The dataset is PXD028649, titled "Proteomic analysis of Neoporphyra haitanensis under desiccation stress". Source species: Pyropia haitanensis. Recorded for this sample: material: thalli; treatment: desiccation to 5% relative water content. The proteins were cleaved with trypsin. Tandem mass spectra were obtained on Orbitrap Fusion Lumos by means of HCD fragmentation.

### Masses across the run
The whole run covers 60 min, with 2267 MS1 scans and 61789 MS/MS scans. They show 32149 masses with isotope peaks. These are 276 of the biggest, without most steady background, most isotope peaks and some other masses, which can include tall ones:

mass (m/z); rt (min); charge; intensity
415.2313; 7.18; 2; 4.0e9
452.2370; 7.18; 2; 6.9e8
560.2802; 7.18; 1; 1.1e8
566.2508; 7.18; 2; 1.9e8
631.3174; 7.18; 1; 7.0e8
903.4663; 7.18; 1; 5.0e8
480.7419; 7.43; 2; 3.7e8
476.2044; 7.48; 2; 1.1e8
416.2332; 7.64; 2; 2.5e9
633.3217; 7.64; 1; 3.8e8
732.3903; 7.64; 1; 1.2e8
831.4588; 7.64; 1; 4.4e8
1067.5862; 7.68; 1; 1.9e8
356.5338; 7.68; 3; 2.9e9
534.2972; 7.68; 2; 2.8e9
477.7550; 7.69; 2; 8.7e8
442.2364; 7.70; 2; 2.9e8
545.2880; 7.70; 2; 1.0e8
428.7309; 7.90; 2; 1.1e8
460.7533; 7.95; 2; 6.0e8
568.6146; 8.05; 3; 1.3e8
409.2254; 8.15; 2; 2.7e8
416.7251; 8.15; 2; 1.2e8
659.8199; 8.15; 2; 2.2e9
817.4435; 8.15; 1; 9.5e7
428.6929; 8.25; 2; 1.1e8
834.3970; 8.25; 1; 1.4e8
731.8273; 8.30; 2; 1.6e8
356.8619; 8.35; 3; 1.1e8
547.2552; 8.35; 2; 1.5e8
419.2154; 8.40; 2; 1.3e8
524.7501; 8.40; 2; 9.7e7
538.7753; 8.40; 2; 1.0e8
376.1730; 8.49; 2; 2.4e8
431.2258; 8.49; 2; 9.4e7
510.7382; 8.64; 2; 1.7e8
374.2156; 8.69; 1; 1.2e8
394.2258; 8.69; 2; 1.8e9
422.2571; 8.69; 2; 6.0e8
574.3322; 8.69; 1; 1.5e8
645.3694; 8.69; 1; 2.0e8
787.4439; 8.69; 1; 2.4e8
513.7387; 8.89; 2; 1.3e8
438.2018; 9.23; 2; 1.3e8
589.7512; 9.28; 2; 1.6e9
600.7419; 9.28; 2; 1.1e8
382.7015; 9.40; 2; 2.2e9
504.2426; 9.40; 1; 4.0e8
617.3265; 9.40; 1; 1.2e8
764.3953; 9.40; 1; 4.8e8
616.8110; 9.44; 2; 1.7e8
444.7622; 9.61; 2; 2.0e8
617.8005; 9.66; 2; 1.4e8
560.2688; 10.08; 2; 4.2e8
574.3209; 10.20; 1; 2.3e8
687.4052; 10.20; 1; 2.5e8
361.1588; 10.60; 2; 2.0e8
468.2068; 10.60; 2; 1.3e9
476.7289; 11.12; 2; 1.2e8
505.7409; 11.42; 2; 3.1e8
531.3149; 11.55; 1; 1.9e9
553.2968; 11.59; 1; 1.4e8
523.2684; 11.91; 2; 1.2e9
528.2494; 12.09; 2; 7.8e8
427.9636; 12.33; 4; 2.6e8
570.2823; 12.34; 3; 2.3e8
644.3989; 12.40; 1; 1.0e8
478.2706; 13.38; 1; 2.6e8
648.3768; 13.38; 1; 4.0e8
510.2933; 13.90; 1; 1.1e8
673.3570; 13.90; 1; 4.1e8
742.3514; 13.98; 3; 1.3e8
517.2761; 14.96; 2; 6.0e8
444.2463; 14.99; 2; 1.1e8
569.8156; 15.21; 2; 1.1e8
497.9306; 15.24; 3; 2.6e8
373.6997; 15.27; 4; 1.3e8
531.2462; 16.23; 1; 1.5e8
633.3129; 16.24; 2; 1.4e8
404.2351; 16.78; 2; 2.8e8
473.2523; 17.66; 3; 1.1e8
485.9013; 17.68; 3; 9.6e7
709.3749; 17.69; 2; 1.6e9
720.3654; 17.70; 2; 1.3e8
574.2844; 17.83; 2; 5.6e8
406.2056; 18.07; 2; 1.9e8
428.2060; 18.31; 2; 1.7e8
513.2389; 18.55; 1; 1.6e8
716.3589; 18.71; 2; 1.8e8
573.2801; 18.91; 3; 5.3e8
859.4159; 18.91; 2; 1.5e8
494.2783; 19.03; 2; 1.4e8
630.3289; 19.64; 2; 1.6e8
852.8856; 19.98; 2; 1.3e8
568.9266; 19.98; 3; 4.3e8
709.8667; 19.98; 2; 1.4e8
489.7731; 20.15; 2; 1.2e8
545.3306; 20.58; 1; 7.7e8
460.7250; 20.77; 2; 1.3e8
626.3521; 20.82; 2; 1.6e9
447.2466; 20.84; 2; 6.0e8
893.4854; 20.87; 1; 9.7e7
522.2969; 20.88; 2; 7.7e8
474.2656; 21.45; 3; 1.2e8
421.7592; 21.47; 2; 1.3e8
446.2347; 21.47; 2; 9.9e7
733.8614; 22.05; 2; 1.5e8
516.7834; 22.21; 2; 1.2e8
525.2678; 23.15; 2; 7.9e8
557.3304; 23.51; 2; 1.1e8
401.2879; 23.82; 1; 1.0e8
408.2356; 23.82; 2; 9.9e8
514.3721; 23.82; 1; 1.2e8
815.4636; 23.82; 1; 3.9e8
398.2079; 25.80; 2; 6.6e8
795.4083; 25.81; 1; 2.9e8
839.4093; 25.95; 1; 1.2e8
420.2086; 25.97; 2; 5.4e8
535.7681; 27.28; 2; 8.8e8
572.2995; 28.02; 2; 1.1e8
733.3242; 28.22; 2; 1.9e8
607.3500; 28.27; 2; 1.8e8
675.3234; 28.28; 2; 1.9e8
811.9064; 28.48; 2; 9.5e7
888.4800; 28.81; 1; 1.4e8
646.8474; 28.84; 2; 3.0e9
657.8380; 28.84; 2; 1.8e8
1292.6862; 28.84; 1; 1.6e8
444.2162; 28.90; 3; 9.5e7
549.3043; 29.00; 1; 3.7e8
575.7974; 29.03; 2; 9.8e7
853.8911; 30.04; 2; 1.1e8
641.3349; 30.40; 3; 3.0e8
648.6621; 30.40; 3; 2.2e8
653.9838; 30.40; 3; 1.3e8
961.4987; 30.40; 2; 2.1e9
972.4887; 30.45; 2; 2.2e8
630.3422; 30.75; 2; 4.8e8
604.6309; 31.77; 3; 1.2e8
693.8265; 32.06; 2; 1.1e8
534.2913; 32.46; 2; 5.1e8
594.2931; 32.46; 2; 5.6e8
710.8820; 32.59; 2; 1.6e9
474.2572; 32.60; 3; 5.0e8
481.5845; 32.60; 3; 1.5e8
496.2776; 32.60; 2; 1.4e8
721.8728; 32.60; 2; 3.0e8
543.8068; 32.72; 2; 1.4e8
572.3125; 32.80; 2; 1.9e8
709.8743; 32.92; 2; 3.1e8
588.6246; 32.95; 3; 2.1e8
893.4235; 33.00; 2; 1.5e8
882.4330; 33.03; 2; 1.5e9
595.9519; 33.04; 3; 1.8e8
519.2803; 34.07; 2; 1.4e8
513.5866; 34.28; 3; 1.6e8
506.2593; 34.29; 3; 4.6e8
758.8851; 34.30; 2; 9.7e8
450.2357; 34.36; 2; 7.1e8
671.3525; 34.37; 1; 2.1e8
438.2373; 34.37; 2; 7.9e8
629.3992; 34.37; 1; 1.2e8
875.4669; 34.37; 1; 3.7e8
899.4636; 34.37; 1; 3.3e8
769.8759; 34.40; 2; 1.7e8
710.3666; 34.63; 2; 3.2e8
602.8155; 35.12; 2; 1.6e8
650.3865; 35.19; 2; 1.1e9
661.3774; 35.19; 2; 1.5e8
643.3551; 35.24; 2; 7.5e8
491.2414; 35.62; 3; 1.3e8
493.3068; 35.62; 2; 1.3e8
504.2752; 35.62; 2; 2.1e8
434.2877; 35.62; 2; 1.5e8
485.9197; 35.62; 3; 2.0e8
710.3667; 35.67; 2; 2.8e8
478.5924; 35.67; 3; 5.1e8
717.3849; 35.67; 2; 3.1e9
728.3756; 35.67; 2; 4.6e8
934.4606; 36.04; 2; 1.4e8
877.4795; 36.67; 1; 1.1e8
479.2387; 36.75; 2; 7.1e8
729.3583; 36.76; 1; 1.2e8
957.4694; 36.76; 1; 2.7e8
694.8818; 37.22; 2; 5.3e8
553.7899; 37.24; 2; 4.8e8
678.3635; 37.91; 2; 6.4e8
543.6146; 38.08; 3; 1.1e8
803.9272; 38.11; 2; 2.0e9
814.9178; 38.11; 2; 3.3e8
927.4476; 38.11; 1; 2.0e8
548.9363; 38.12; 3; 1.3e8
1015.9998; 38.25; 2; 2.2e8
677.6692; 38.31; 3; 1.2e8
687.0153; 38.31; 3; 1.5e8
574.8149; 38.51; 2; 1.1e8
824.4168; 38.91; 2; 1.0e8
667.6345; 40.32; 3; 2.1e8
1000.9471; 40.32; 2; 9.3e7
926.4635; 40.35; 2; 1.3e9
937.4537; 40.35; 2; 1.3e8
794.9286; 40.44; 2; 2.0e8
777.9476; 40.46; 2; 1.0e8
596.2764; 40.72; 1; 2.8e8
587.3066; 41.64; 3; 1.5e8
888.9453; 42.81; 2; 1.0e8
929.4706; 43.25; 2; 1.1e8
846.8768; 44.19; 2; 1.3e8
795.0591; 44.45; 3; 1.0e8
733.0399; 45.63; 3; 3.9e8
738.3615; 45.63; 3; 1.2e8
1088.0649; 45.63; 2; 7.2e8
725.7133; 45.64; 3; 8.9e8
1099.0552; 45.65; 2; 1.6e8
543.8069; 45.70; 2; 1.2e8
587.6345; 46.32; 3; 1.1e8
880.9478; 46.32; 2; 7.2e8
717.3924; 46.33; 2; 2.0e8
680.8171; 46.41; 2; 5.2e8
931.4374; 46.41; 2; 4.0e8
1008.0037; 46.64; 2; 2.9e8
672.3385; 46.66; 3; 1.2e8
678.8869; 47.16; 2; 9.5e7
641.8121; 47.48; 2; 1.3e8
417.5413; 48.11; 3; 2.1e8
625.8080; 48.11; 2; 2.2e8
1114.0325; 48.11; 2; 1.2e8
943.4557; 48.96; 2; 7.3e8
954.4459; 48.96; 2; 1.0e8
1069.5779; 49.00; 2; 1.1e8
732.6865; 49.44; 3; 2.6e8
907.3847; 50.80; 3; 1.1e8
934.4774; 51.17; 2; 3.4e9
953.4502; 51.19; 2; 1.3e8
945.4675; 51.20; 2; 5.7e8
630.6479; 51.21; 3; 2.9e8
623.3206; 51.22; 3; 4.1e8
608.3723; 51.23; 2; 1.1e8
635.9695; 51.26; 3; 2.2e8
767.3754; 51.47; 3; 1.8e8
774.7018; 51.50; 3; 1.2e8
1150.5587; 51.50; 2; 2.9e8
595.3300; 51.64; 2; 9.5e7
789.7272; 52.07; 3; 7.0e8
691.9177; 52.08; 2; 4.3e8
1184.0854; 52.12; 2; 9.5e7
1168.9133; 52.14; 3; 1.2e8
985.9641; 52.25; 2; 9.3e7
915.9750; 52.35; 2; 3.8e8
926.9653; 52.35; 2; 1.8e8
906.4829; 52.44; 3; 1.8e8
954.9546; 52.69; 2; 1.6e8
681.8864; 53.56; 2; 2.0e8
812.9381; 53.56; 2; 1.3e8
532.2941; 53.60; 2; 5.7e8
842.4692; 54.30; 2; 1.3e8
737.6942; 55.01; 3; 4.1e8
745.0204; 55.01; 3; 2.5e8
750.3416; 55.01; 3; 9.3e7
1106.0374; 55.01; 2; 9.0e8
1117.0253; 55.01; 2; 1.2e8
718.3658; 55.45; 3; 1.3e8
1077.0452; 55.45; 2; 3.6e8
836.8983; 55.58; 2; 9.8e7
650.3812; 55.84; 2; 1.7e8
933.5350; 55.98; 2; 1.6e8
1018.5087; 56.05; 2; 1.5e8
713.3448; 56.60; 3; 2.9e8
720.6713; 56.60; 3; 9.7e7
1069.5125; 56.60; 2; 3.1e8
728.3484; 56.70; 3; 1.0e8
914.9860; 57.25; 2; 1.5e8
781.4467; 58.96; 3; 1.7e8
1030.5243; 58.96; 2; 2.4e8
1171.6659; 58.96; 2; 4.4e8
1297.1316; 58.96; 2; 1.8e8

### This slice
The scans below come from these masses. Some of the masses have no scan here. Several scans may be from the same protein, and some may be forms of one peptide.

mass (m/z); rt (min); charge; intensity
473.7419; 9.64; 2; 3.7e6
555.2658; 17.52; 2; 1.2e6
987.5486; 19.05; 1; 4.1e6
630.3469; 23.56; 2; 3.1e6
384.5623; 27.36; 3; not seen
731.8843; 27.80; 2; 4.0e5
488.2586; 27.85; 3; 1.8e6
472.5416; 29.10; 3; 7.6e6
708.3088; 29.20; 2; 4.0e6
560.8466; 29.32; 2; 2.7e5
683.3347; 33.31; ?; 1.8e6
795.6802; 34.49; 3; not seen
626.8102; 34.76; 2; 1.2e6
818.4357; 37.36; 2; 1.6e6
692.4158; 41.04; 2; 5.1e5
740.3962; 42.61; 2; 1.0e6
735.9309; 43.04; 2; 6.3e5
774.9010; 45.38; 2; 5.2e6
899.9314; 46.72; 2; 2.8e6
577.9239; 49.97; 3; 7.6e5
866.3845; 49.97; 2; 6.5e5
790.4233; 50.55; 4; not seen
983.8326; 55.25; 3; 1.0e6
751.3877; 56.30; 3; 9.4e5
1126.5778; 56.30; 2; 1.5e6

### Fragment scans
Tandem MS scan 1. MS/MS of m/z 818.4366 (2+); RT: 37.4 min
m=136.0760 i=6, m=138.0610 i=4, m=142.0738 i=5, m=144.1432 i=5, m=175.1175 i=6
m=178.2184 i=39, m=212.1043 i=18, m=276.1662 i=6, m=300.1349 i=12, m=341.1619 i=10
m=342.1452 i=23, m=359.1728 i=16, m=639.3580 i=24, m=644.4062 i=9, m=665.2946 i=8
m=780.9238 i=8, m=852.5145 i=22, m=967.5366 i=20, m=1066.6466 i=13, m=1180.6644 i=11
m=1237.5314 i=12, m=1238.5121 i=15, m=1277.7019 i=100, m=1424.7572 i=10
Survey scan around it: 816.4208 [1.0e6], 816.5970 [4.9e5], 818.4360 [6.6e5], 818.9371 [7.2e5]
Candidates: {"NPFPNVDAHSGVLLR": 0.99}
Source protein: Uncharacterized protein (I4F81_004050, A0ACC3BTU6, Pyropia yezoensis)
Marked peaks: 175.1175 is y1, 644.4062 is y6, 852.5145 is y8, 967.5366 is y9, 1180.6644 is y11, 1277.7019 is y12, 639.3580 is y12(2+), 1424.7572 is y13, 212.1043 is b2, 359.1728 is b3, 341.1619 is b3-H2O, 342.1452 is b3-NH3

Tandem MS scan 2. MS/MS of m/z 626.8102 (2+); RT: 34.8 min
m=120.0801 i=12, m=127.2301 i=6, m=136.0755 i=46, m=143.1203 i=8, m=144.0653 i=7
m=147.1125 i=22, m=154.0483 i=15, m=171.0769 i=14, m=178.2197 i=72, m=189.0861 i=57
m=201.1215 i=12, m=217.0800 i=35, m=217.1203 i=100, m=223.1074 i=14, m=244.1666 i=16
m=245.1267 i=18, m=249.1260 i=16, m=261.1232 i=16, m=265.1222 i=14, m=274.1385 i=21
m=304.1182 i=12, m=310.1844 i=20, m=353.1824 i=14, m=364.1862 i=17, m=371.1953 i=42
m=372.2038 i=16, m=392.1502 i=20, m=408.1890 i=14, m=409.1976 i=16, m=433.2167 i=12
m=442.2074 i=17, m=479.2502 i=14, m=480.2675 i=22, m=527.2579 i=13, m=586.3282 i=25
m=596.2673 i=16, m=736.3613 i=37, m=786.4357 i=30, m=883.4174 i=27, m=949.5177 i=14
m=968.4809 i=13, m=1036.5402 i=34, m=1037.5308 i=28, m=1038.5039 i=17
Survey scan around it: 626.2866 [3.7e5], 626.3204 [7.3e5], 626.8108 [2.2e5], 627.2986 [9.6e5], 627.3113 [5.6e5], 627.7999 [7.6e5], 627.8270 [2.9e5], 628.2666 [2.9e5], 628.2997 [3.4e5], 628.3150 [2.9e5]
Candidates: {"SESYSIYIYK": 0.98}
Source protein: Uncharacterized protein (I4F81_000533, A0ACC3BJH9, Pyropia yezoensis)
Marked peaks: 147.1125 is y1, 586.3282 is y4, 786.4357 is y6, 949.5177 is y7, 1036.5402 is y8, 217.0800 is b2, 304.1182 is b3, 189.0861 is a2, 364.1862 is int YSI, 136.0755 is immonium Y

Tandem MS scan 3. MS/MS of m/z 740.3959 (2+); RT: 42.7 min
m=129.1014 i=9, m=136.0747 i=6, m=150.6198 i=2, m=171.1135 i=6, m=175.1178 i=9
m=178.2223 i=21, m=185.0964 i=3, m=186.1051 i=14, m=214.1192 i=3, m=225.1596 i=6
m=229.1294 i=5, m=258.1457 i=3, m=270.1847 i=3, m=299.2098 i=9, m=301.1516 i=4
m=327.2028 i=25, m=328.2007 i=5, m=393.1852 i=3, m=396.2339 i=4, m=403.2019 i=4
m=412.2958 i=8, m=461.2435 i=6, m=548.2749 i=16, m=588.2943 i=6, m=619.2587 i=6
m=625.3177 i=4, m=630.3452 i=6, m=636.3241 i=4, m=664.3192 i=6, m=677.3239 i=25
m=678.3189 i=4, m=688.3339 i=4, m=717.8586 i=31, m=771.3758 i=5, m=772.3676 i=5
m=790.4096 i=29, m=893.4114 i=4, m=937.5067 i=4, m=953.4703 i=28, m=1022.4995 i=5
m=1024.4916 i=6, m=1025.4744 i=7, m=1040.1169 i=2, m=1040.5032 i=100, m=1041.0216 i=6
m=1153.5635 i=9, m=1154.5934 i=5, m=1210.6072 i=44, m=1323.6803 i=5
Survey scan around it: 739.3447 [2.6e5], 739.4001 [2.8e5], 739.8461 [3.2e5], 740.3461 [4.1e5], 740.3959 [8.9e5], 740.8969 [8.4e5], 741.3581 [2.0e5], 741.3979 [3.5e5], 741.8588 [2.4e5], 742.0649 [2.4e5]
Candidates: {"GVIGISYLESSQAR": 0.99}
Source protein: Uncharacterized protein (I4F81_003035, A0ACC3BR28, Pyropia yezoensis)
Marked peaks: 175.1178 is y1, 461.2435 is y4, 548.2749 is y5, 677.3239 is y6, 790.4096 is y7, 953.4703 is y8, 1040.5032 is y9, 1153.5635 is y10, 1210.6072 is y11, 1323.6803 is y12, 270.1847 is b3, 327.2028 is b4, 229.1294 is y2-NH3, 1022.4995 is y9-H2O, 129.1014 is a2, 299.2098 is a4, 171.1135 is int IG, 258.1457 is int GIS, 136.0747 is immonium Y

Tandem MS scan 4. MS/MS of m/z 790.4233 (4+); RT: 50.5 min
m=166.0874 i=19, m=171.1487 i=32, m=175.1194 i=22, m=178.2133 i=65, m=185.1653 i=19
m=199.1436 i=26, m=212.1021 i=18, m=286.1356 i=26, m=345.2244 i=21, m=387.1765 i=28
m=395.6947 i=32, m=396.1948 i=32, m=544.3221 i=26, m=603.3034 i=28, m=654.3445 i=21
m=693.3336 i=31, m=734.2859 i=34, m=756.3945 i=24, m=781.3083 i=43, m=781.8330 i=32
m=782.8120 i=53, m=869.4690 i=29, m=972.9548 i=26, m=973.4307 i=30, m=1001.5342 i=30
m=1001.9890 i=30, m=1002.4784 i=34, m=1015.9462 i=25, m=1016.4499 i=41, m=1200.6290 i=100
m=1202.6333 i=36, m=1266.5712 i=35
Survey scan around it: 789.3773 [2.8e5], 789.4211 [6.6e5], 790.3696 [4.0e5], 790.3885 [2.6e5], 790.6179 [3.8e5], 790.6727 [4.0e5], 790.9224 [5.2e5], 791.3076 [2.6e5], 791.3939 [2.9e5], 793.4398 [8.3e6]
Candidates: no reliable match

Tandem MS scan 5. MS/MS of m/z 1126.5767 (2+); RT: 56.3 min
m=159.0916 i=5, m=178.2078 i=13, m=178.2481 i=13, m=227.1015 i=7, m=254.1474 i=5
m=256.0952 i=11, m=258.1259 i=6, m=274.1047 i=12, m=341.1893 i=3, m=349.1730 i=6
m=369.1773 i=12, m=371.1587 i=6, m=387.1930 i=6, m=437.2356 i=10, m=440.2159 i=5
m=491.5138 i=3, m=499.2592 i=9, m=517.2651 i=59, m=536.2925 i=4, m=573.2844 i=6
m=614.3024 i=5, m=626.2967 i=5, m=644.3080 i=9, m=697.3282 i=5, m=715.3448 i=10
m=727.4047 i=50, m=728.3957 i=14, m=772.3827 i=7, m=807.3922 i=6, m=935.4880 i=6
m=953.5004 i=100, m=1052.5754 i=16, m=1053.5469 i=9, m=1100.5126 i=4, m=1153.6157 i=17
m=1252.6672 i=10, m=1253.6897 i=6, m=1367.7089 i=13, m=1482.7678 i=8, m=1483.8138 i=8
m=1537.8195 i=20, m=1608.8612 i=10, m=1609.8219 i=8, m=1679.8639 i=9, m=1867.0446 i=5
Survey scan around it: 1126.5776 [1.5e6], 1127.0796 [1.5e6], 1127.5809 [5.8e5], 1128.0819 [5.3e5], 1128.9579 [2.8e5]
Candidates: {"N[+0.9840]GTIWAAGLDVTVPEPLPASDK": 0.98}
Source protein: Uncharacterized protein (I4F81_002570, A0ACC3BQU1, Pyropia yezoensis)
Marked peaks: 349.1730 is y3, 517.2651 is y5, 727.4047 is y7, 953.5004 is y9, 1052.5754 is y10, 1153.6157 is y11, 1367.7089 is y13, 1537.8195 is y15, 1608.8612 is y16, 274.1047 is b3, 387.1930 is b4, 644.3080 is b6, 715.3448 is b7, 499.2592 is y5-H2O, 935.4880 is y9-H2O, 256.0952 is b3-H2O, 369.1773 is b4-H2O, 626.2967 is b6-H2O, 697.3282 is b7-H2O, 258.1259 is int WA, 371.1587 is int PASD, 159.0916 is immonium W

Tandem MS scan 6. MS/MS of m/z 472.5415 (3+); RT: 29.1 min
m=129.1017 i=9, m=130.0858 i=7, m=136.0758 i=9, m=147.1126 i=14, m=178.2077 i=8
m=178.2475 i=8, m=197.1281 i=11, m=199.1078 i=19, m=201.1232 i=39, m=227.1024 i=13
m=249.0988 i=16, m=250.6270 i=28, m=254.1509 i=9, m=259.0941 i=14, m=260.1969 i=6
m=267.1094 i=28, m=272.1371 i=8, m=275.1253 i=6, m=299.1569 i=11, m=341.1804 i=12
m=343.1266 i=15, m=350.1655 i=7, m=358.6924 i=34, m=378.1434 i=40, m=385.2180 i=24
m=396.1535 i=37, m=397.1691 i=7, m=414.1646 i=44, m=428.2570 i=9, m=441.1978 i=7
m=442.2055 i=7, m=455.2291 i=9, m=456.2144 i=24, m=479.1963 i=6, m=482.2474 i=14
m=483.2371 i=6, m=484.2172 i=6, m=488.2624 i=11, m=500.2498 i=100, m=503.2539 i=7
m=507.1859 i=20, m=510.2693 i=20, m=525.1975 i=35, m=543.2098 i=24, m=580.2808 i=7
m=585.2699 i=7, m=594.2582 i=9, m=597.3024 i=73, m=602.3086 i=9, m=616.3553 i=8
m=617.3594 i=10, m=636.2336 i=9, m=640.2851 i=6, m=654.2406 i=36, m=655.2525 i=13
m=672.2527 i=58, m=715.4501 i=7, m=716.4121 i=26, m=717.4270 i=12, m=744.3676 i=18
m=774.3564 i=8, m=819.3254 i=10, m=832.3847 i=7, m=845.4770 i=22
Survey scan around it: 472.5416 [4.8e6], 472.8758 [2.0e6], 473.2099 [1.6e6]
Candidates: {"DLRDPFEEHEE": 0.99}
Source protein: Protein PsbN (psbN, Q1XDG2, Pyropia yezoensis)
Marked peaks: 414.1646 is y3, 543.2098 is y4, 672.2527 is y5, 819.3254 is y6, 594.2582 is y9(2+), 385.2180 is b3, 500.2498 is b4, 250.6270 is b4(2+), 597.3024 is b5, 299.1569 is b5(2+), 744.3676 is b6, 259.0941 is y2-H2O, 396.1535 is y3-H2O, 525.1975 is y4-H2O, 654.2406 is y5-H2O, 482.2474 is b4-H2O, 580.2808 is b5-NH3, 201.1232 is a2, 249.0988 is int EH-H2O, 267.1094 is int EH, 272.1371 is int RD

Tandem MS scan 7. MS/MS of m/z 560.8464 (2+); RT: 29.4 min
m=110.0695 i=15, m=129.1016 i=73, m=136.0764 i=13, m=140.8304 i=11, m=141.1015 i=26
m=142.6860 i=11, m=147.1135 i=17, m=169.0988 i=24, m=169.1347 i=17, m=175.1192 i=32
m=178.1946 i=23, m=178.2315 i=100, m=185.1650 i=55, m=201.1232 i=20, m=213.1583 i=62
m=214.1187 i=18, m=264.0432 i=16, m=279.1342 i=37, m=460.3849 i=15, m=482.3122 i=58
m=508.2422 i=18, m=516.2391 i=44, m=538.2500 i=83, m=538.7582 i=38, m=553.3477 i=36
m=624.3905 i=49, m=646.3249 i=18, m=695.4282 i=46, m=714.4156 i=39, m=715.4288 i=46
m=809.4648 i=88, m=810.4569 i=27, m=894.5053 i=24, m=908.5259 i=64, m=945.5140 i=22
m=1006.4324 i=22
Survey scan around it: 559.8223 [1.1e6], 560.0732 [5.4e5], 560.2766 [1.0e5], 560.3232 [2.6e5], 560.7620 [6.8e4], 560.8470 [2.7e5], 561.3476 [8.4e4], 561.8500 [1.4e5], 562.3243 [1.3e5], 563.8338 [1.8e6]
Candidates: {"VLVNAAAPLPR": 0.99}
Source protein: Uncharacterized protein (I4F81_008848, A0ACC3C984, Pyropia yezoensis)
Marked peaks: 175.1192 is y1, 482.3122 is y4, 553.3477 is y5, 624.3905 is y6, 695.4282 is y7, 809.4648 is y8, 908.5259 is y9, 213.1583 is b2, 185.1650 is a2, 214.1187 is int AAA

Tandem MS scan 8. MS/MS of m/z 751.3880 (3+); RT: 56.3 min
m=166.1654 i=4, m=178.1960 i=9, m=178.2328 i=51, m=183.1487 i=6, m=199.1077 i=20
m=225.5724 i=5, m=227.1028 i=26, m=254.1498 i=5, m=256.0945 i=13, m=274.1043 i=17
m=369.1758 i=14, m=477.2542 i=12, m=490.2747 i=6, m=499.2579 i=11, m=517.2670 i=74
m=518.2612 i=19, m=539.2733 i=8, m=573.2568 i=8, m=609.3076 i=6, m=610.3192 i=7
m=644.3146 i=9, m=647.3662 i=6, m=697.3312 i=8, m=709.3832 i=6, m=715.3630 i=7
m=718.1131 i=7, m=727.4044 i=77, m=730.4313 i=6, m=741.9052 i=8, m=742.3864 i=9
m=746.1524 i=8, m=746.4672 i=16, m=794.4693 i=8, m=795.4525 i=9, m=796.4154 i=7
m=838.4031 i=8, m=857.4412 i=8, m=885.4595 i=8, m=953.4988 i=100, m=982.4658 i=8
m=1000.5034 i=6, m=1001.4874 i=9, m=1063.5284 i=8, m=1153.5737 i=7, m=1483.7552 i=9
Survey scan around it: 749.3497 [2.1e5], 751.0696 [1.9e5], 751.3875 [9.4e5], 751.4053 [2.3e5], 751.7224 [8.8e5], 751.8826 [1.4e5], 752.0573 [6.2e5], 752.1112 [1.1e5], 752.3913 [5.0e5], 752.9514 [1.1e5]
The same neutral mass as scan 5, at another charge and at about the same time. Recurring here: that scan's b3, b6, y5, y7 and y9.
Candidates: {"N[+0.9840]GTIWAAGLDVTVPEPLPASDK": 0.90}
Source protein: Uncharacterized protein (I4F81_002570, A0ACC3BQU1, Pyropia yezoensis)
Marked peaks: 517.2670 is y5, 727.4044 is y7, 953.4988 is y9, 477.2542 is y9(2+), 274.1043 is b3, 644.3146 is b6, 885.4595 is b9, 499.2579 is y5-H2O, 709.3832 is y7-H2O, 796.4154 is y16-NH3(2+), 256.0945 is b3-H2O, 369.1758 is b4-H2O, 697.3312 is b7-H2O, 982.4658 is b10-H2O, 199.1077 is int PE-CO, 227.1028 is int PE

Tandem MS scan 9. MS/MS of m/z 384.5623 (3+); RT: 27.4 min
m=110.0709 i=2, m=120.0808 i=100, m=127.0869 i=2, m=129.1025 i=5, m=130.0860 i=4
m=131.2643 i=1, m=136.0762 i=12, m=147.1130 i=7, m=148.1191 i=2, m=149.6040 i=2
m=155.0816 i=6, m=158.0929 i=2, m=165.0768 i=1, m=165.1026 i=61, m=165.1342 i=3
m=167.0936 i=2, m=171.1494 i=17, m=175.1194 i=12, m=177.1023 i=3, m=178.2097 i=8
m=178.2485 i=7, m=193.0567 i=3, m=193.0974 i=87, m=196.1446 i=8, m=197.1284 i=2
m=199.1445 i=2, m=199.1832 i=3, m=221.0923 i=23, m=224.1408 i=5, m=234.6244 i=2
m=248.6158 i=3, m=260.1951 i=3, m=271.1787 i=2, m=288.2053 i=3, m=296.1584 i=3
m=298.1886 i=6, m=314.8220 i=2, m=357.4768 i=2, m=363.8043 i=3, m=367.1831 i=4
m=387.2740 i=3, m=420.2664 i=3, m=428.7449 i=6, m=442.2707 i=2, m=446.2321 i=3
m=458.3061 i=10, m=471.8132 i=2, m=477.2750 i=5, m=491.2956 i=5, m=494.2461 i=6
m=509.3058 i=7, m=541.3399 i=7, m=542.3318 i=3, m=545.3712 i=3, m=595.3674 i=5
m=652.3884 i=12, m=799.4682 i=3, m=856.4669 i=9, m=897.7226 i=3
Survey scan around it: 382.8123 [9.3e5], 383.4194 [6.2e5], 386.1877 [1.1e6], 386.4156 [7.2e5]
Candidates: {"VVPGFGHAVLR": 0.99}
Source protein: Uncharacterized protein (I4F81_004050, A0ACC3BTU6, Pyropia yezoensis)
Marked peaks: 175.1194 is y1, 288.2053 is y2, 387.2740 is y3, 458.3061 is y4, 595.3674 is y5, 298.1886 is y5(2+), 652.3884 is y6, 799.4682 is y7, 856.4669 is y8, 428.7449 is y8(2+), 477.2750 is y9(2+), 199.1445 is b2, 158.0929 is y1-NH3, 271.1787 is y2-NH3, 171.1494 is a2, 110.0709 is immonium H, 120.0808 is immonium F

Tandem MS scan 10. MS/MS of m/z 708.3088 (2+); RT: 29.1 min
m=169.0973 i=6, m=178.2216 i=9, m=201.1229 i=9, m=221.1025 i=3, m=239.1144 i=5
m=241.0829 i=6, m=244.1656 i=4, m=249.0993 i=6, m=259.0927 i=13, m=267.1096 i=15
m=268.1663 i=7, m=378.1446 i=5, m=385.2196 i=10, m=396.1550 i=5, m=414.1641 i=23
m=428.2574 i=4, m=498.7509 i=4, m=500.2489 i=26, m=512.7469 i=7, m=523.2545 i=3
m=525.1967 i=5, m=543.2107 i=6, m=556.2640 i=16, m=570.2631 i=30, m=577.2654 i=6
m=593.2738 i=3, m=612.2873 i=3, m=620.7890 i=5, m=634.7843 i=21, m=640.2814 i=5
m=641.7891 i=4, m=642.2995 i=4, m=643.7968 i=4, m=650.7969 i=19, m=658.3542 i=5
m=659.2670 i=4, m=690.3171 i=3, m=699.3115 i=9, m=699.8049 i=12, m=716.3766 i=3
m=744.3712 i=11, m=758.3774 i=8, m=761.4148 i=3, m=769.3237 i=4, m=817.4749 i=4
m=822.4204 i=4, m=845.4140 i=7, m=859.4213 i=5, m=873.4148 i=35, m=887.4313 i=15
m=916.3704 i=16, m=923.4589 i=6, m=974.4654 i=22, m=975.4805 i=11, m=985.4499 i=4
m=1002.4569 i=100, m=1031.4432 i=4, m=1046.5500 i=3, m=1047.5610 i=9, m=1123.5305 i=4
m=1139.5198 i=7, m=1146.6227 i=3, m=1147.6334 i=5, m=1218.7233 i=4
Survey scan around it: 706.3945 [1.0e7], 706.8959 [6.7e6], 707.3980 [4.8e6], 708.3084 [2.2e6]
Same neutral mass as scan 6, in a different charge state and at about the same time. Shared peaks include that scan's b3, b4, b6, y3 and y4.
Candidates: {"DLRDPFEEHEE": 0.99}
Source protein: Protein PsbN (psbN, Q1XDG2, Pyropia yezoensis)
Marked peaks: 414.1641 is y3, 543.2107 is y4, 916.3704 is y7, 650.7969 is y10(2+), 385.2196 is b3, 500.2489 is b4, 744.3712 is b6, 873.4148 is b7, 1002.4569 is b8, 1139.5198 is b9, 570.2631 is b9(2+), 634.7843 is b10(2+), 259.0927 is y2-H2O, 396.1550 is y3-H2O, 525.1967 is y4-H2O, 641.7891 is y10-H2O(2+), 201.1229 is a2, 716.3766 is a6, 845.4140 is a7, 974.4654 is a8, 699.3115 is precursor-H2O(2+), 239.1144 is int EH-CO, 249.0993 is int EH-H2O, 267.1096 is int EH, 769.3237 is int PFEEHE

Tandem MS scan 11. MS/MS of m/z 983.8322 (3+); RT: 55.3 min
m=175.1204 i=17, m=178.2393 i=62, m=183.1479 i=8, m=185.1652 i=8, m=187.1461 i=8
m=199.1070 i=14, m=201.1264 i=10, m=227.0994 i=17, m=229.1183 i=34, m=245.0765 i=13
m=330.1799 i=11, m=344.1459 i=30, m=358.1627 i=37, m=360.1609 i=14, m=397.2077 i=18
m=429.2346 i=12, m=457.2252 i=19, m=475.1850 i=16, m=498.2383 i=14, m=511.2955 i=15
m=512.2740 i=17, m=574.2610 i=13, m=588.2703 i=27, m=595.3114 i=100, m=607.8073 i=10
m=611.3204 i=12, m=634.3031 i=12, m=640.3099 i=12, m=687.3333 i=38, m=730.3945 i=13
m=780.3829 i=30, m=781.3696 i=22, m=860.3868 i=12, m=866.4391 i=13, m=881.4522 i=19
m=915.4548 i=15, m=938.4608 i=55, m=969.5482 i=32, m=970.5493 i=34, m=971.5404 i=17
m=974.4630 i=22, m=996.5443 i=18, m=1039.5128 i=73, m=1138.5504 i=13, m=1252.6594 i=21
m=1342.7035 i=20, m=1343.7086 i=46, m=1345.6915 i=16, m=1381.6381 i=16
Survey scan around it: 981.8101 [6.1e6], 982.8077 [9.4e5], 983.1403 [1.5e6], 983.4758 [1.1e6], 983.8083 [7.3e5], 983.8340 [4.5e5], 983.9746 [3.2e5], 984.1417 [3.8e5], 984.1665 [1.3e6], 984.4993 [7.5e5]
Candidates: {"LDEVMVVEPLATGTLENVTGTGQPTSYK": 0.90}
Source protein: Uncharacterized protein (I4F81_011430, A0ACC3CGG3, Pyropia yezoensis)
Marked peaks: 397.2077 is y3, 199.1070 is y3(2+), 595.3114 is y5, 780.3829 is y7, 881.4522 is y8, 938.4608 is y9, 1039.5128 is y10, 1381.6381 is y13, 229.1183 is b2, 358.1627 is b3, 457.2252 is b4, 588.2703 is b5, 687.3333 is b6, 915.4548 is b8, 201.1264 is a2, 429.2346 is a4, 245.0765 is int DE, 344.1459 is int DEV, 360.1609 is int EVM, 475.1850 is int DEVM

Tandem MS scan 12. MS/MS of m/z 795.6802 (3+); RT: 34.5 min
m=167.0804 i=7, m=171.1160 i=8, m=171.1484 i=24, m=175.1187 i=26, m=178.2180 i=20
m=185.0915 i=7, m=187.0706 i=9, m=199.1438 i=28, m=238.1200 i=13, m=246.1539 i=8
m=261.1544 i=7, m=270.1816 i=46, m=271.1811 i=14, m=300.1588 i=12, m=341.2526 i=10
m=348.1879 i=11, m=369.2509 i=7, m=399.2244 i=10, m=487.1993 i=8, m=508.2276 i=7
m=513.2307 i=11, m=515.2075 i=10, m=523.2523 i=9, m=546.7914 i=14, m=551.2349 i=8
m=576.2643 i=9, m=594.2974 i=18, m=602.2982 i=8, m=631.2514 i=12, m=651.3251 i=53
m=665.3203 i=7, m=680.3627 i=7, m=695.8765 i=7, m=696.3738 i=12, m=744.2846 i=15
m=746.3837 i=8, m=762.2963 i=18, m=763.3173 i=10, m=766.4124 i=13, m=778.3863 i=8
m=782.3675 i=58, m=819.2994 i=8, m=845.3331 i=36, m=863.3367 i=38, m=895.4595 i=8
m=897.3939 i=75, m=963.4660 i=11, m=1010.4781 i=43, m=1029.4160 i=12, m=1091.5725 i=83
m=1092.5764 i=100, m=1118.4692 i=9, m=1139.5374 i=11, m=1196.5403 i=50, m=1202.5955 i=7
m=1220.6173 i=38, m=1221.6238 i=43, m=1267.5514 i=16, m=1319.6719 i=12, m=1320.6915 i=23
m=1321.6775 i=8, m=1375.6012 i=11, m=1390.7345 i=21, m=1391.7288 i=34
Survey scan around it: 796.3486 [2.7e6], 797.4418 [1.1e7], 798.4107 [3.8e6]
Candidates: {"SFHDGSMTPSAAGELDMGANYAR": 0.99}
Source protein: Uncharacterized protein (I4F81_004050, A0ACC3BTU6, Pyropia yezoensis)
Marked peaks: 175.1187 is y1, 246.1539 is y2, 523.2523 is y4, 594.2974 is y5, 651.3251 is y6, 782.3675 is y7, 897.3939 is y8, 1010.4781 is y9, 1139.5374 is y10, 1196.5403 is y11, 1267.5514 is y12, 487.1993 is b4, 631.2514 is b6, 762.2963 is b7, 863.3367 is b8, 1118.4692 is b11, 744.2846 is b7-H2O, 845.3331 is b8-H2O, 1029.4160 is b10-H2O, 515.2075 is b10-H2O(2+), 185.0915 is int PS, 187.0706 is int GE, 300.1588 is int GEL, 513.2307 is int PSAAGE

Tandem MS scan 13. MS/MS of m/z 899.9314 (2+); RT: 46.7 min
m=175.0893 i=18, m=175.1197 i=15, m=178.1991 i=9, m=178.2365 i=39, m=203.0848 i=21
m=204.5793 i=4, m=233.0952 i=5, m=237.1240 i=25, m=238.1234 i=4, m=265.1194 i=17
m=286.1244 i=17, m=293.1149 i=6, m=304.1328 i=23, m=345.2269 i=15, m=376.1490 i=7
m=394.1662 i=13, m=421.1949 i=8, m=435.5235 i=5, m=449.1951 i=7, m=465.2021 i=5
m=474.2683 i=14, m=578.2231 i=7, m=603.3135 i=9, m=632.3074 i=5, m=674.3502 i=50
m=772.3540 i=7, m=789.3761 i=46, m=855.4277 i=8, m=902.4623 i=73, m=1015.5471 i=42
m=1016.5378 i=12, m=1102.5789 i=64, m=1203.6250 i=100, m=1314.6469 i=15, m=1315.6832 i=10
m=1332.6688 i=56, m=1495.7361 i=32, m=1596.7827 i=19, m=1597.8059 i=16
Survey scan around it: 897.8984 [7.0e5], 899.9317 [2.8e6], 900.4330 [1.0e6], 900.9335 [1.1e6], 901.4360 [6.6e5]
Candidates: {"AMTYETSLLDAEEGIR": 0.99}
Source protein: Uncharacterized protein (I4F81_004050, A0ACC3BTU6, Pyropia yezoensis)
Marked peaks: 175.1197 is y1, 345.2269 is y3, 474.2683 is y4, 603.3135 is y5, 674.3502 is y6, 789.3761 is y7, 902.4623 is y8, 1015.5471 is y9, 1102.5789 is y10, 1203.6250 is y11, 1332.6688 is y12, 1495.7361 is y13, 1596.7827 is y14, 203.0848 is b2, 304.1328 is b3, 772.3540 is y7-NH3, 286.1244 is b3-H2O, 175.0893 is a2, 233.0952 is int MT, 237.1240 is int TY-CO, 265.1194 is int TY, 293.1149 is int YE

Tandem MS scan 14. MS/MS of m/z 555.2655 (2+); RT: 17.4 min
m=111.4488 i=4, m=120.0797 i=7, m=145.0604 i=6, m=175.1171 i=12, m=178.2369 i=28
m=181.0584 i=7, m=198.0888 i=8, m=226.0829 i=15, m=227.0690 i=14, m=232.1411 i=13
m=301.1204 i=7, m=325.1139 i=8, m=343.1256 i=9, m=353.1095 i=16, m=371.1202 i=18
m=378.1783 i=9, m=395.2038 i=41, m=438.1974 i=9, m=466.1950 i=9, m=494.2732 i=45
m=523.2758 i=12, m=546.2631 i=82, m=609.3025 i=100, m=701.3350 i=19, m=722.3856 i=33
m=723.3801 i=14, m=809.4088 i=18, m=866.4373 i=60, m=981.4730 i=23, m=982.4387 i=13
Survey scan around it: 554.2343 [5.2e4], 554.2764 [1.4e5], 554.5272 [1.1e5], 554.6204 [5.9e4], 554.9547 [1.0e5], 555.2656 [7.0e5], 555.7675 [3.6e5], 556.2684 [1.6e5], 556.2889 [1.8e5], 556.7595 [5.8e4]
Candidates: {"QDGSIDVYGR": 0.99}
Source protein: Uncharacterized protein (I4F81_011430, A0ACC3CGG3, Pyropia yezoensis)
Marked peaks: 175.1171 is y1, 232.1411 is y2, 395.2038 is y3, 494.2732 is y4, 609.3025 is y5, 722.3856 is y6, 809.4088 is y7, 866.4373 is y8, 981.4730 is y9, 378.1783 is y3-NH3, 226.0829 is b2-H2O, 227.0690 is b2-NH3, 371.1202 is b4-NH3, 546.2631 is precursor-H2O(2+), 145.0604 is int GS

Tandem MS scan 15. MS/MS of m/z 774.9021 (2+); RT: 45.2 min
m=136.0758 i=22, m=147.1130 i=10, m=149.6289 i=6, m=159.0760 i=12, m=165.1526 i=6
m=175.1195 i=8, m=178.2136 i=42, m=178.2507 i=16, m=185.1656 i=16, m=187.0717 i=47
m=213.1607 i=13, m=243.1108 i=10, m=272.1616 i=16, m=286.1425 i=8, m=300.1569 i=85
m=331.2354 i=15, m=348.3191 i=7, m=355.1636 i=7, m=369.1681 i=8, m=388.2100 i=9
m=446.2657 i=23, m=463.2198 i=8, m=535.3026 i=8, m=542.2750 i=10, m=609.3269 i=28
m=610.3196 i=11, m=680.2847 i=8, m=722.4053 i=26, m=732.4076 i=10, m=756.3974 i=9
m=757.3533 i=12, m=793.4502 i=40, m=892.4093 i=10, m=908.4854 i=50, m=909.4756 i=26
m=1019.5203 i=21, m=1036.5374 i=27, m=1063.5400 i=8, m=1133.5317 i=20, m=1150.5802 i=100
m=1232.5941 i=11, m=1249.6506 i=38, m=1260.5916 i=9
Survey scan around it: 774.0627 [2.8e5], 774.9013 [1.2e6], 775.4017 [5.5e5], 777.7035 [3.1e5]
Candidates: {"GEIVNQDALYDALK": 0.99}
Source protein: Uncharacterized protein (I4F81_002570, A0ACC3BQU1, Pyropia yezoensis)
Marked peaks: 147.1130 is y1, 331.2354 is y3, 446.2657 is y4, 609.3269 is y5, 722.4053 is y6, 793.4502 is y7, 908.4854 is y8, 1036.5374 is y9, 1150.5802 is y10, 1249.6506 is y11, 187.0717 is b2, 300.1569 is b3, 159.0760 is a2, 272.1616 is a3, 185.1656 is int IV-CO, 213.1607 is int IV, 243.1108 is int NQ, 463.2198 is int DALY, 136.0758 is immonium Y

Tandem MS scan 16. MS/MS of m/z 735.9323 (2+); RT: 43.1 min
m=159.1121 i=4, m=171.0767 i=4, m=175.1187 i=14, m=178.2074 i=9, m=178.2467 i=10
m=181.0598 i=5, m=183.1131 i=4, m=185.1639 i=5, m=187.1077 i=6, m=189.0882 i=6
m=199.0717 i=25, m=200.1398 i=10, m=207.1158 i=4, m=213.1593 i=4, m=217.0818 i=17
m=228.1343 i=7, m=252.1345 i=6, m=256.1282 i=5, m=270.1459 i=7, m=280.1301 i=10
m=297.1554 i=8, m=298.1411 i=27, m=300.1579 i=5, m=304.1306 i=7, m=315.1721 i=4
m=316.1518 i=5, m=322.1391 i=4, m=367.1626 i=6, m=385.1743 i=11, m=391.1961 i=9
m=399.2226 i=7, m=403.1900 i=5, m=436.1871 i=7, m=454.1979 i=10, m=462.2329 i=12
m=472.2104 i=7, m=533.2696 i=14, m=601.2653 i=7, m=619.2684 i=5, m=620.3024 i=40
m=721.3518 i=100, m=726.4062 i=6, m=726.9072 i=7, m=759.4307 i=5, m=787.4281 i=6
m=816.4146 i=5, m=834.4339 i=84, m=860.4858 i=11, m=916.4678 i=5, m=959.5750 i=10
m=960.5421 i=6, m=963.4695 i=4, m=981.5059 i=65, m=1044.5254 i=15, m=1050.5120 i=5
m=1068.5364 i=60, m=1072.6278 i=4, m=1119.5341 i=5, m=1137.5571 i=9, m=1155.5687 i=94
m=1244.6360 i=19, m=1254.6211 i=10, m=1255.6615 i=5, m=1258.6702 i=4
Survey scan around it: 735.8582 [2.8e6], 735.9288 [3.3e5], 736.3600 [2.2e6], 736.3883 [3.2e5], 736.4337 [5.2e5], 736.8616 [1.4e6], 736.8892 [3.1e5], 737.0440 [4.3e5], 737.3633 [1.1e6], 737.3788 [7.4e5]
Candidates: {"IVDALVTGGVLTAGGK": 0.90}
Source protein: Uncharacterized protein (I4F81_000489, A0ACC3BIU7, Pyropia yezoensis)
Marked peaks: 759.4307 is y9, 860.4858 is y10, 1072.6278 is y12, 213.1593 is b2, 399.2226 is b4, 187.1077 is y2-NH3, 315.1721 is y4-NH3, 185.1639 is a2

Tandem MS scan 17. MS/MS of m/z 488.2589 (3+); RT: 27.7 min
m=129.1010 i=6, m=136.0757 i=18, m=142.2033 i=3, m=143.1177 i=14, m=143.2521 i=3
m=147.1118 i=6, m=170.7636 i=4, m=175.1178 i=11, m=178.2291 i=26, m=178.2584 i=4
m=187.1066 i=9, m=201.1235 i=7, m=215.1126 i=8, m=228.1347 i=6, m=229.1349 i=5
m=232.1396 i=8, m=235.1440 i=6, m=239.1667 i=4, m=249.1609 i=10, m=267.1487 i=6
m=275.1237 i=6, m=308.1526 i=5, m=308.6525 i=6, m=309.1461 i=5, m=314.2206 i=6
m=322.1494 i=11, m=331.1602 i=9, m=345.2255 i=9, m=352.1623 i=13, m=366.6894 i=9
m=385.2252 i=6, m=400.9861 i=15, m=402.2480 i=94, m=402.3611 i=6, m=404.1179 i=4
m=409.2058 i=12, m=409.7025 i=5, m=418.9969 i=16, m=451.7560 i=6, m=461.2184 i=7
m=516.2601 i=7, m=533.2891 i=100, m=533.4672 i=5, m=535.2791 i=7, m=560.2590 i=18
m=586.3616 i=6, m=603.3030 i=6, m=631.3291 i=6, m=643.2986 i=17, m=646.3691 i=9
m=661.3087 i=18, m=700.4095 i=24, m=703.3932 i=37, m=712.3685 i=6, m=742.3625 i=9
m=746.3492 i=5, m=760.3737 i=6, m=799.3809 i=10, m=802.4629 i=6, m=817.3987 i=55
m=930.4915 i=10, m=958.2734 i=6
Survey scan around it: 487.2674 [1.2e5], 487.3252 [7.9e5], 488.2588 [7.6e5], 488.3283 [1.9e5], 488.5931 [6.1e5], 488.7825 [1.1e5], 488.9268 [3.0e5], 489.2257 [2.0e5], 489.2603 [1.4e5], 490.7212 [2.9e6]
Candidates: {"DVHHATVGIMGLGR": 0.99}
Source protein: Uncharacterized protein (I4F81_002570, A0ACC3BQU1, Pyropia yezoensis)
Marked peaks: 175.1178 is y1, 232.1396 is y2, 345.2255 is y3, 402.2480 is y4, 533.2891 is y5, 267.1487 is y5(2+), 646.3691 is y6, 703.3932 is y7, 802.4629 is y8, 352.1623 is b3, 560.2590 is b5, 661.3087 is b6, 331.1602 is b6(2+), 760.3737 is b7, 817.3987 is b8, 409.2058 is b8(2+), 930.4915 is b9, 215.1126 is y2-NH3, 385.2252 is y4-NH3, 516.2601 is y5-NH3, 643.2986 is b6-H2O, 322.1494 is b6-H2O(2+), 742.3625 is b7-H2O, 799.3809 is b8-H2O, 187.1066 is a2, 201.1235 is int TV, 228.1347 is int GLG, 275.1237 is int HH

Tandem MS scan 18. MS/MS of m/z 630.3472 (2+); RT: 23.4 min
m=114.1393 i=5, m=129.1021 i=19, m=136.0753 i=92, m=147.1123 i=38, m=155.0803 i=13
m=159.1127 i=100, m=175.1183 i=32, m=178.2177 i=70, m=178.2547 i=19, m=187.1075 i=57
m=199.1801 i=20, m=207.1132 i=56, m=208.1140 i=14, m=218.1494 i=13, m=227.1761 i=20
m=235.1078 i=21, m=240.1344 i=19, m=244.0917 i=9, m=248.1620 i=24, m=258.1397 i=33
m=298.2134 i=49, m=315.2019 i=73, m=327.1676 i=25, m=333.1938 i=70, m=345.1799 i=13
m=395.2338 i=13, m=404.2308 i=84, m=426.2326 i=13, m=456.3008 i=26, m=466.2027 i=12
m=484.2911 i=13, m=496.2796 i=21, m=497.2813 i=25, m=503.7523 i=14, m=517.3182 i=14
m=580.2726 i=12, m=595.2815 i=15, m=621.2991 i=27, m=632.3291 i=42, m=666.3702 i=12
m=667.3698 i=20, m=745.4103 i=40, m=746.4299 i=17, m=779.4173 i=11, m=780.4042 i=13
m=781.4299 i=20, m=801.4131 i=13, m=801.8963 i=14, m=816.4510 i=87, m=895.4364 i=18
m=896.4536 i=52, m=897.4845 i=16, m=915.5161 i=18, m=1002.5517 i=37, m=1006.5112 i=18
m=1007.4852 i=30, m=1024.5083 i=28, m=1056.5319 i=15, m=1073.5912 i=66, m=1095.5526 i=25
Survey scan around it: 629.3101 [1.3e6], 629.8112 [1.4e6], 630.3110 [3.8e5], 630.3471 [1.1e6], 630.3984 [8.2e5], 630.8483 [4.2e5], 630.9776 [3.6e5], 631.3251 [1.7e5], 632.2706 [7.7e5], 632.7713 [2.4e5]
Candidates: {"SVASVALSTEPAK": 0.99}
Source protein: Uncharacterized protein (I4F81_010269, A0ACC3CBV3, Pyropia yezoensis)
Marked peaks: 147.1123 is y1, 218.1494 is y2, 315.2019 is y3, 632.3291 is y6, 745.4103 is y7, 915.5161 is y9, 1002.5517 is y10, 1073.5912 is y11, 187.1075 is b2, 258.1397 is b3, 345.1799 is b4, 816.4510 is b9, 129.1021 is y1-H2O, 240.1344 is b3-H2O, 327.1676 is b4-H2O, 426.2326 is b5-H2O, 497.2813 is b6-H2O, 1095.5526 is b12-H2O, 159.1127 is a2

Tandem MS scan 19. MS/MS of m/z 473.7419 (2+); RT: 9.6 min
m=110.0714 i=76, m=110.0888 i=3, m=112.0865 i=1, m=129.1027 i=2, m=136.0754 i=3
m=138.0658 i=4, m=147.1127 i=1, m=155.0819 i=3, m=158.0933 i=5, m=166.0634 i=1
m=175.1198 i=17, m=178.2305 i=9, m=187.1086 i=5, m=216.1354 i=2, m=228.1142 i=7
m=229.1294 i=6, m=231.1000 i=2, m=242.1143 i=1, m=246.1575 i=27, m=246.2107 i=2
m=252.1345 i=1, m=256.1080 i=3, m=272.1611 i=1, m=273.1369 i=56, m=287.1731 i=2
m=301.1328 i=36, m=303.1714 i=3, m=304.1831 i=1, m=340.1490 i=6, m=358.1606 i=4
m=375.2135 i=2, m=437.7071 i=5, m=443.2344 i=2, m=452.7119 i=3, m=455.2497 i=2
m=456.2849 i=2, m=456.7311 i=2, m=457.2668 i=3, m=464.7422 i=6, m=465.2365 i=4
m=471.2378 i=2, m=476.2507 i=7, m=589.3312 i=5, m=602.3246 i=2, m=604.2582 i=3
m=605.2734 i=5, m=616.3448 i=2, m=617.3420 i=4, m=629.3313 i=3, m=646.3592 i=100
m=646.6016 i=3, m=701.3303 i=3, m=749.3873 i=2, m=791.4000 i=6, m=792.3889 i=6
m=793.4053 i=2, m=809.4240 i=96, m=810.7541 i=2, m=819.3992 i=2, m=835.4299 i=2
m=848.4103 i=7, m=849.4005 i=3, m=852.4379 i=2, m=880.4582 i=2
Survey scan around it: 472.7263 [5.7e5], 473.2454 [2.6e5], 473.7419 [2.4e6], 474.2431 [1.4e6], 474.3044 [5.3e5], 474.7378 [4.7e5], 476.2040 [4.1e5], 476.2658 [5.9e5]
Candidates: {"HYGLTEAR": 0.99}
Source protein: Uncharacterized protein (I4F81_004050, A0ACC3BTU6, Pyropia yezoensis)
Marked peaks: 175.1198 is y1, 246.1575 is y2, 476.2507 is y4, 589.3312 is y5, 646.3592 is y6, 809.4240 is y7, 301.1328 is b2, 471.2378 is b4, 701.3303 is b6, 158.0933 is y1-NH3, 229.1294 is y2-NH3, 629.3313 is y6-NH3, 791.4000 is y7-H2O, 792.3889 is y7-NH3, 340.1490 is b3-H2O, 273.1369 is a2, 464.7422 is precursor-H2O(2+), 465.2365 is precursor-NH3(2+), 231.1000 is int TE, 272.1611 is int GLT, 110.0714 is immonium H, 112.0865 is immonium R-NH3, 136.0754 is immonium Y

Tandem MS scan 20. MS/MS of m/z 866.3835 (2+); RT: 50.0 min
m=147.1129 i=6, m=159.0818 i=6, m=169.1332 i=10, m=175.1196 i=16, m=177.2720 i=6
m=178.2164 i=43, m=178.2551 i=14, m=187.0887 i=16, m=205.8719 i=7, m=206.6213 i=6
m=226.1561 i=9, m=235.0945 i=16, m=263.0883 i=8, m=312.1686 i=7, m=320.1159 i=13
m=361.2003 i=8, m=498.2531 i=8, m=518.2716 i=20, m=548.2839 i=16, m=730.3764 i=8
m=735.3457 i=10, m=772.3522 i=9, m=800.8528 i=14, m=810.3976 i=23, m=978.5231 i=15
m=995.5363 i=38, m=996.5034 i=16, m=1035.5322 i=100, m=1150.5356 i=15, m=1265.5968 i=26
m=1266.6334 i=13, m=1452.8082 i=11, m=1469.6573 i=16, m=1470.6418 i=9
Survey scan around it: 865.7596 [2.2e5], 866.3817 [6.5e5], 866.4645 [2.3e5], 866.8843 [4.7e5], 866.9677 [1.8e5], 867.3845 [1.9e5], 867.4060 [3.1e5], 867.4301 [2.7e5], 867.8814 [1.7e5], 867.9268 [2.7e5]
Candidates: {"MMGFDDPKFDELMR": 0.99}
Source protein: Uncharacterized protein (I4F81_004050, A0ACC3BTU6, Pyropia yezoensis)
Marked peaks: 175.1196 is y1, 548.2839 is y4, 810.3976 is y6, 1035.5322 is y8, 518.2716 is y8(2+), 1150.5356 is y9, 1265.5968 is y10, 1469.6573 is y12, 735.3457 is y12(2+), 800.8528 is y13(2+), 263.0883 is b2, 320.1159 is b3, 235.0945 is a2, 226.1561 is int PK, 730.3764 is int PKFDEL

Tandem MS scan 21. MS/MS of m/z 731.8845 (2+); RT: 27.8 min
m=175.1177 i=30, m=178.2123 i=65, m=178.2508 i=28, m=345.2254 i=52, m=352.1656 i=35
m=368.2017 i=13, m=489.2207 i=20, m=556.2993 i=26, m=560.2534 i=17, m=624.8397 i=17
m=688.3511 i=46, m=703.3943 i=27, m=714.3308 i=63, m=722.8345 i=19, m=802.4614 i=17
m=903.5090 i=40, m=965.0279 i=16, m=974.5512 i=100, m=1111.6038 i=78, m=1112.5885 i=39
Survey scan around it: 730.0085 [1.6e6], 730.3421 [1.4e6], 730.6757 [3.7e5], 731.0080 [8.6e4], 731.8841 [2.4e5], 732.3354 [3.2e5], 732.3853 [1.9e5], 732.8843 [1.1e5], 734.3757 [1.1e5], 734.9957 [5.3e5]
The same neutral mass as scan 17, in a different charge state and at about the same time. Recurring here: scan 17's b3, b5, y1, y3, y7 and y8.
Candidates: {"DVHHATVGIMGLGR": 0.99}
Source protein: Uncharacterized protein (I4F81_002570, A0ACC3BQU1, Pyropia yezoensis)
Marked peaks: 175.1177 is y1, 345.2254 is y3, 703.3943 is y7, 802.4614 is y8, 903.5090 is y9, 974.5512 is y10, 1111.6038 is y11, 556.2993 is y11(2+), 624.8397 is y12(2+), 352.1656 is b3, 489.2207 is b4, 560.2534 is b5

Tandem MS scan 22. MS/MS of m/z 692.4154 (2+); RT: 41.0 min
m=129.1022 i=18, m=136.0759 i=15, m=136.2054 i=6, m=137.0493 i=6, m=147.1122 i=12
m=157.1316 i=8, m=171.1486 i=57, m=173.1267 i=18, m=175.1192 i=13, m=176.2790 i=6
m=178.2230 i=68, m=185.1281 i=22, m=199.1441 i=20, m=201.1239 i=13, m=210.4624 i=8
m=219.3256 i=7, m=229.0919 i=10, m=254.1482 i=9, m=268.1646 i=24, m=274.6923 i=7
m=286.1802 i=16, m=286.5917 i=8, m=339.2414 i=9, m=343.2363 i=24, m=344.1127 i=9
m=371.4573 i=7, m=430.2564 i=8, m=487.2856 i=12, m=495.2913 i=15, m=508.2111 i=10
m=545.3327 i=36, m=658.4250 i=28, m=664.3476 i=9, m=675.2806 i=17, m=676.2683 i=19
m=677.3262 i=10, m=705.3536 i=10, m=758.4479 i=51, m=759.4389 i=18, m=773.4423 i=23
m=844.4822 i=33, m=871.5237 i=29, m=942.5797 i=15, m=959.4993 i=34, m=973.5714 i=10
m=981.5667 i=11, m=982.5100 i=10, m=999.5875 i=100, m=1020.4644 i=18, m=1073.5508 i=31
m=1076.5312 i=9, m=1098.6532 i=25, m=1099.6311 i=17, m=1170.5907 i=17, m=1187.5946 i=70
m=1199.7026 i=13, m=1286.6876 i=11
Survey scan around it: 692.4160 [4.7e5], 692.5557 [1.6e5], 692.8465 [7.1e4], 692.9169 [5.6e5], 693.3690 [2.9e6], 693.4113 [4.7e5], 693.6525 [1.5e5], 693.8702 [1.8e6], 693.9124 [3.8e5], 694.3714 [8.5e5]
Candidates: {"LATVGALGTLGSPVK": 0.99}
Source protein: Uncharacterized protein (I4F81_005502, A0ACC3BY21, Pyropia yezoensis)
Marked peaks: 147.1122 is y1, 343.2363 is y3, 487.2856 is y5, 758.4479 is y8, 871.5237 is y9, 942.5797 is y10, 999.5875 is y11, 1098.6532 is y12, 1199.7026 is y13, 185.1281 is b2, 286.1802 is b3, 129.1022 is y1-H2O, 981.5667 is y11-H2O, 268.1646 is b3-H2O, 495.2913 is b6-H2O, 157.1316 is a2
Another precursor seems to contribute: VVNNDADIGDLLK [z=2] - 199.1441 is b2, 545.3327 is y5, 773.4423 is y7, 844.4822 is y8, 1073.5508 is y10, 1187.5946 is y11

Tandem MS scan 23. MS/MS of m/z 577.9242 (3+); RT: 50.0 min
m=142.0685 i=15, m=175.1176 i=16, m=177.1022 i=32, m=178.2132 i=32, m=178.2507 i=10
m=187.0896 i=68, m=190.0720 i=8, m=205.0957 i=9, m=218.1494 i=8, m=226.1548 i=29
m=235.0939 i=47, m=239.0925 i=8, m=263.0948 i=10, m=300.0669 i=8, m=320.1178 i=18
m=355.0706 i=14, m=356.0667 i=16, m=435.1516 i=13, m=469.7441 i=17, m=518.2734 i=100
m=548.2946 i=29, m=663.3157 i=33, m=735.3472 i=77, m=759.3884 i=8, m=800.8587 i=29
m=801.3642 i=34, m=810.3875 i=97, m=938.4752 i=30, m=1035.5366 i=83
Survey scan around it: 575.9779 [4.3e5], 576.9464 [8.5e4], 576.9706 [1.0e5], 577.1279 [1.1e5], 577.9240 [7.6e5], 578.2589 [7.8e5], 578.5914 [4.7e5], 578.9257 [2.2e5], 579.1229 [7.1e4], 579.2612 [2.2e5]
Same neutral mass as scan 20, at another charge and at about the same time. Recurring here: that scan's b3, y1, y4, y6, y8, y8(2+), y12(2+) and y13(2+).
Candidates: {"MMGFDDPKFDELMR": 0.99}
Source protein: Uncharacterized protein (I4F81_004050, A0ACC3BTU6, Pyropia yezoensis)
Marked peaks: 175.1176 is y1, 548.2946 is y4, 663.3157 is y5, 810.3875 is y6, 938.4752 is y7, 469.7441 is y7(2+), 1035.5366 is y8, 518.2734 is y8(2+), 735.3472 is y12(2+), 800.8587 is y13(2+), 263.0948 is b2, 320.1178 is b3, 235.0939 is a2, 226.1548 is int PK, 435.1516 is int GFDD, 801.3642 is y13(2+) 13C

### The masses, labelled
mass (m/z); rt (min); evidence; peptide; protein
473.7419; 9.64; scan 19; HYGLTEAR; Uncharacterized protein (A0ACC3BTU6)
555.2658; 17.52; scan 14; QDGSIDVYGR; Uncharacterized protein (A0ACC3CGG3)
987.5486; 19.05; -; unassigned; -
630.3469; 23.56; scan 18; SVASVALSTEPAK; Uncharacterized protein (A0ACC3CBV3)
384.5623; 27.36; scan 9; VVPGFGHAVLR; Uncharacterized protein (A0ACC3BTU6)
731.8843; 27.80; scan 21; DVHHATVGIMGLGR; Uncharacterized protein (A0ACC3BQU1)
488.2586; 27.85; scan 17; DVHHATVGIMGLGR; Uncharacterized protein (A0ACC3BQU1)
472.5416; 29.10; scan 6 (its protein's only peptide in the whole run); DLRDPFEEHEE; psbN (rests on one peptide)
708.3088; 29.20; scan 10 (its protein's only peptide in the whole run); DLRDPFEEHEE; psbN (rests on one peptide)
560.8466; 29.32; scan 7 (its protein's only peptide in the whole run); VLVNAAAPLPR; Uncharacterized protein (A0ACC3C984) (rests on one peptide)
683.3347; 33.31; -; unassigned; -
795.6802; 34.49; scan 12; SFHDGSMTPSAAGELDMGANYAR; Uncharacterized protein (A0ACC3BTU6)
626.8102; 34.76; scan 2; SESYSIYIYK; Uncharacterized protein (A0ACC3BJH9)
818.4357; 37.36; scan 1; NPFPNVDAHSGVLLR; Uncharacterized protein (A0ACC3BTU6)
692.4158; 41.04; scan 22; LATVGALGTLGSPVK; Uncharacterized protein (A0ACC3BY21)
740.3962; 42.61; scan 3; GVIGISYLESSQAR; Uncharacterized protein (A0ACC3BR28)
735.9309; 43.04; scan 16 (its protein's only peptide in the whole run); IVDALVTGGVLTAGGK; Uncharacterized protein (A0ACC3BIU7) (rests on one peptide)
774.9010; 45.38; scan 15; GEIVNQDALYDALK; Uncharacterized protein (A0ACC3BQU1)
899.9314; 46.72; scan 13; AMTYETSLLDAEEGIR; Uncharacterized protein (A0ACC3BTU6)
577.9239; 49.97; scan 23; MMGFDDPKFDELMR; Uncharacterized protein (A0ACC3BTU6)
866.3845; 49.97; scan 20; MMGFDDPKFDELMR; Uncharacterized protein (A0ACC3BTU6)
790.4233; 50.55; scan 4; unassigned; -
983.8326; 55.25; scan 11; LDEVMVVEPLATGTLENVTGTGQPTSYK; Uncharacterized protein (A0ACC3CGG3)
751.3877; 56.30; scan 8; N[+0.9840]GTIWAAGLDVTVPEPLPASDK; Uncharacterized protein (A0ACC3BQU1)
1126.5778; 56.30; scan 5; N[+0.9840]GTIWAAGLDVTVPEPLPASDK; Uncharacterized protein (A0ACC3BQU1)

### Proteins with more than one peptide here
- Scans 1, 9, 12, 13, 19, 20 and 23: 6 peptides of Uncharacterized protein (I4F81_004050, A0ACC3BTU6, Pyropia yezoensis). These scans cover residues 188-203, 331-367, 453-463 and 508-530 of its 580 residues.
- Scans 5, 8, 15, 17 and 21: 3 peptides of Uncharacterized protein (I4F81_002570, A0ACC3BQU1, Pyropia yezoensis). These scans cover residues 158-171 and 253-288 of its 338 residues.
- Scans 11 and 14: 2 peptides of Uncharacterized protein (I4F81_011430, A0ACC3CGG3, Pyropia yezoensis). These scans cover residues 76-103 and 196-205 of its 221 residues.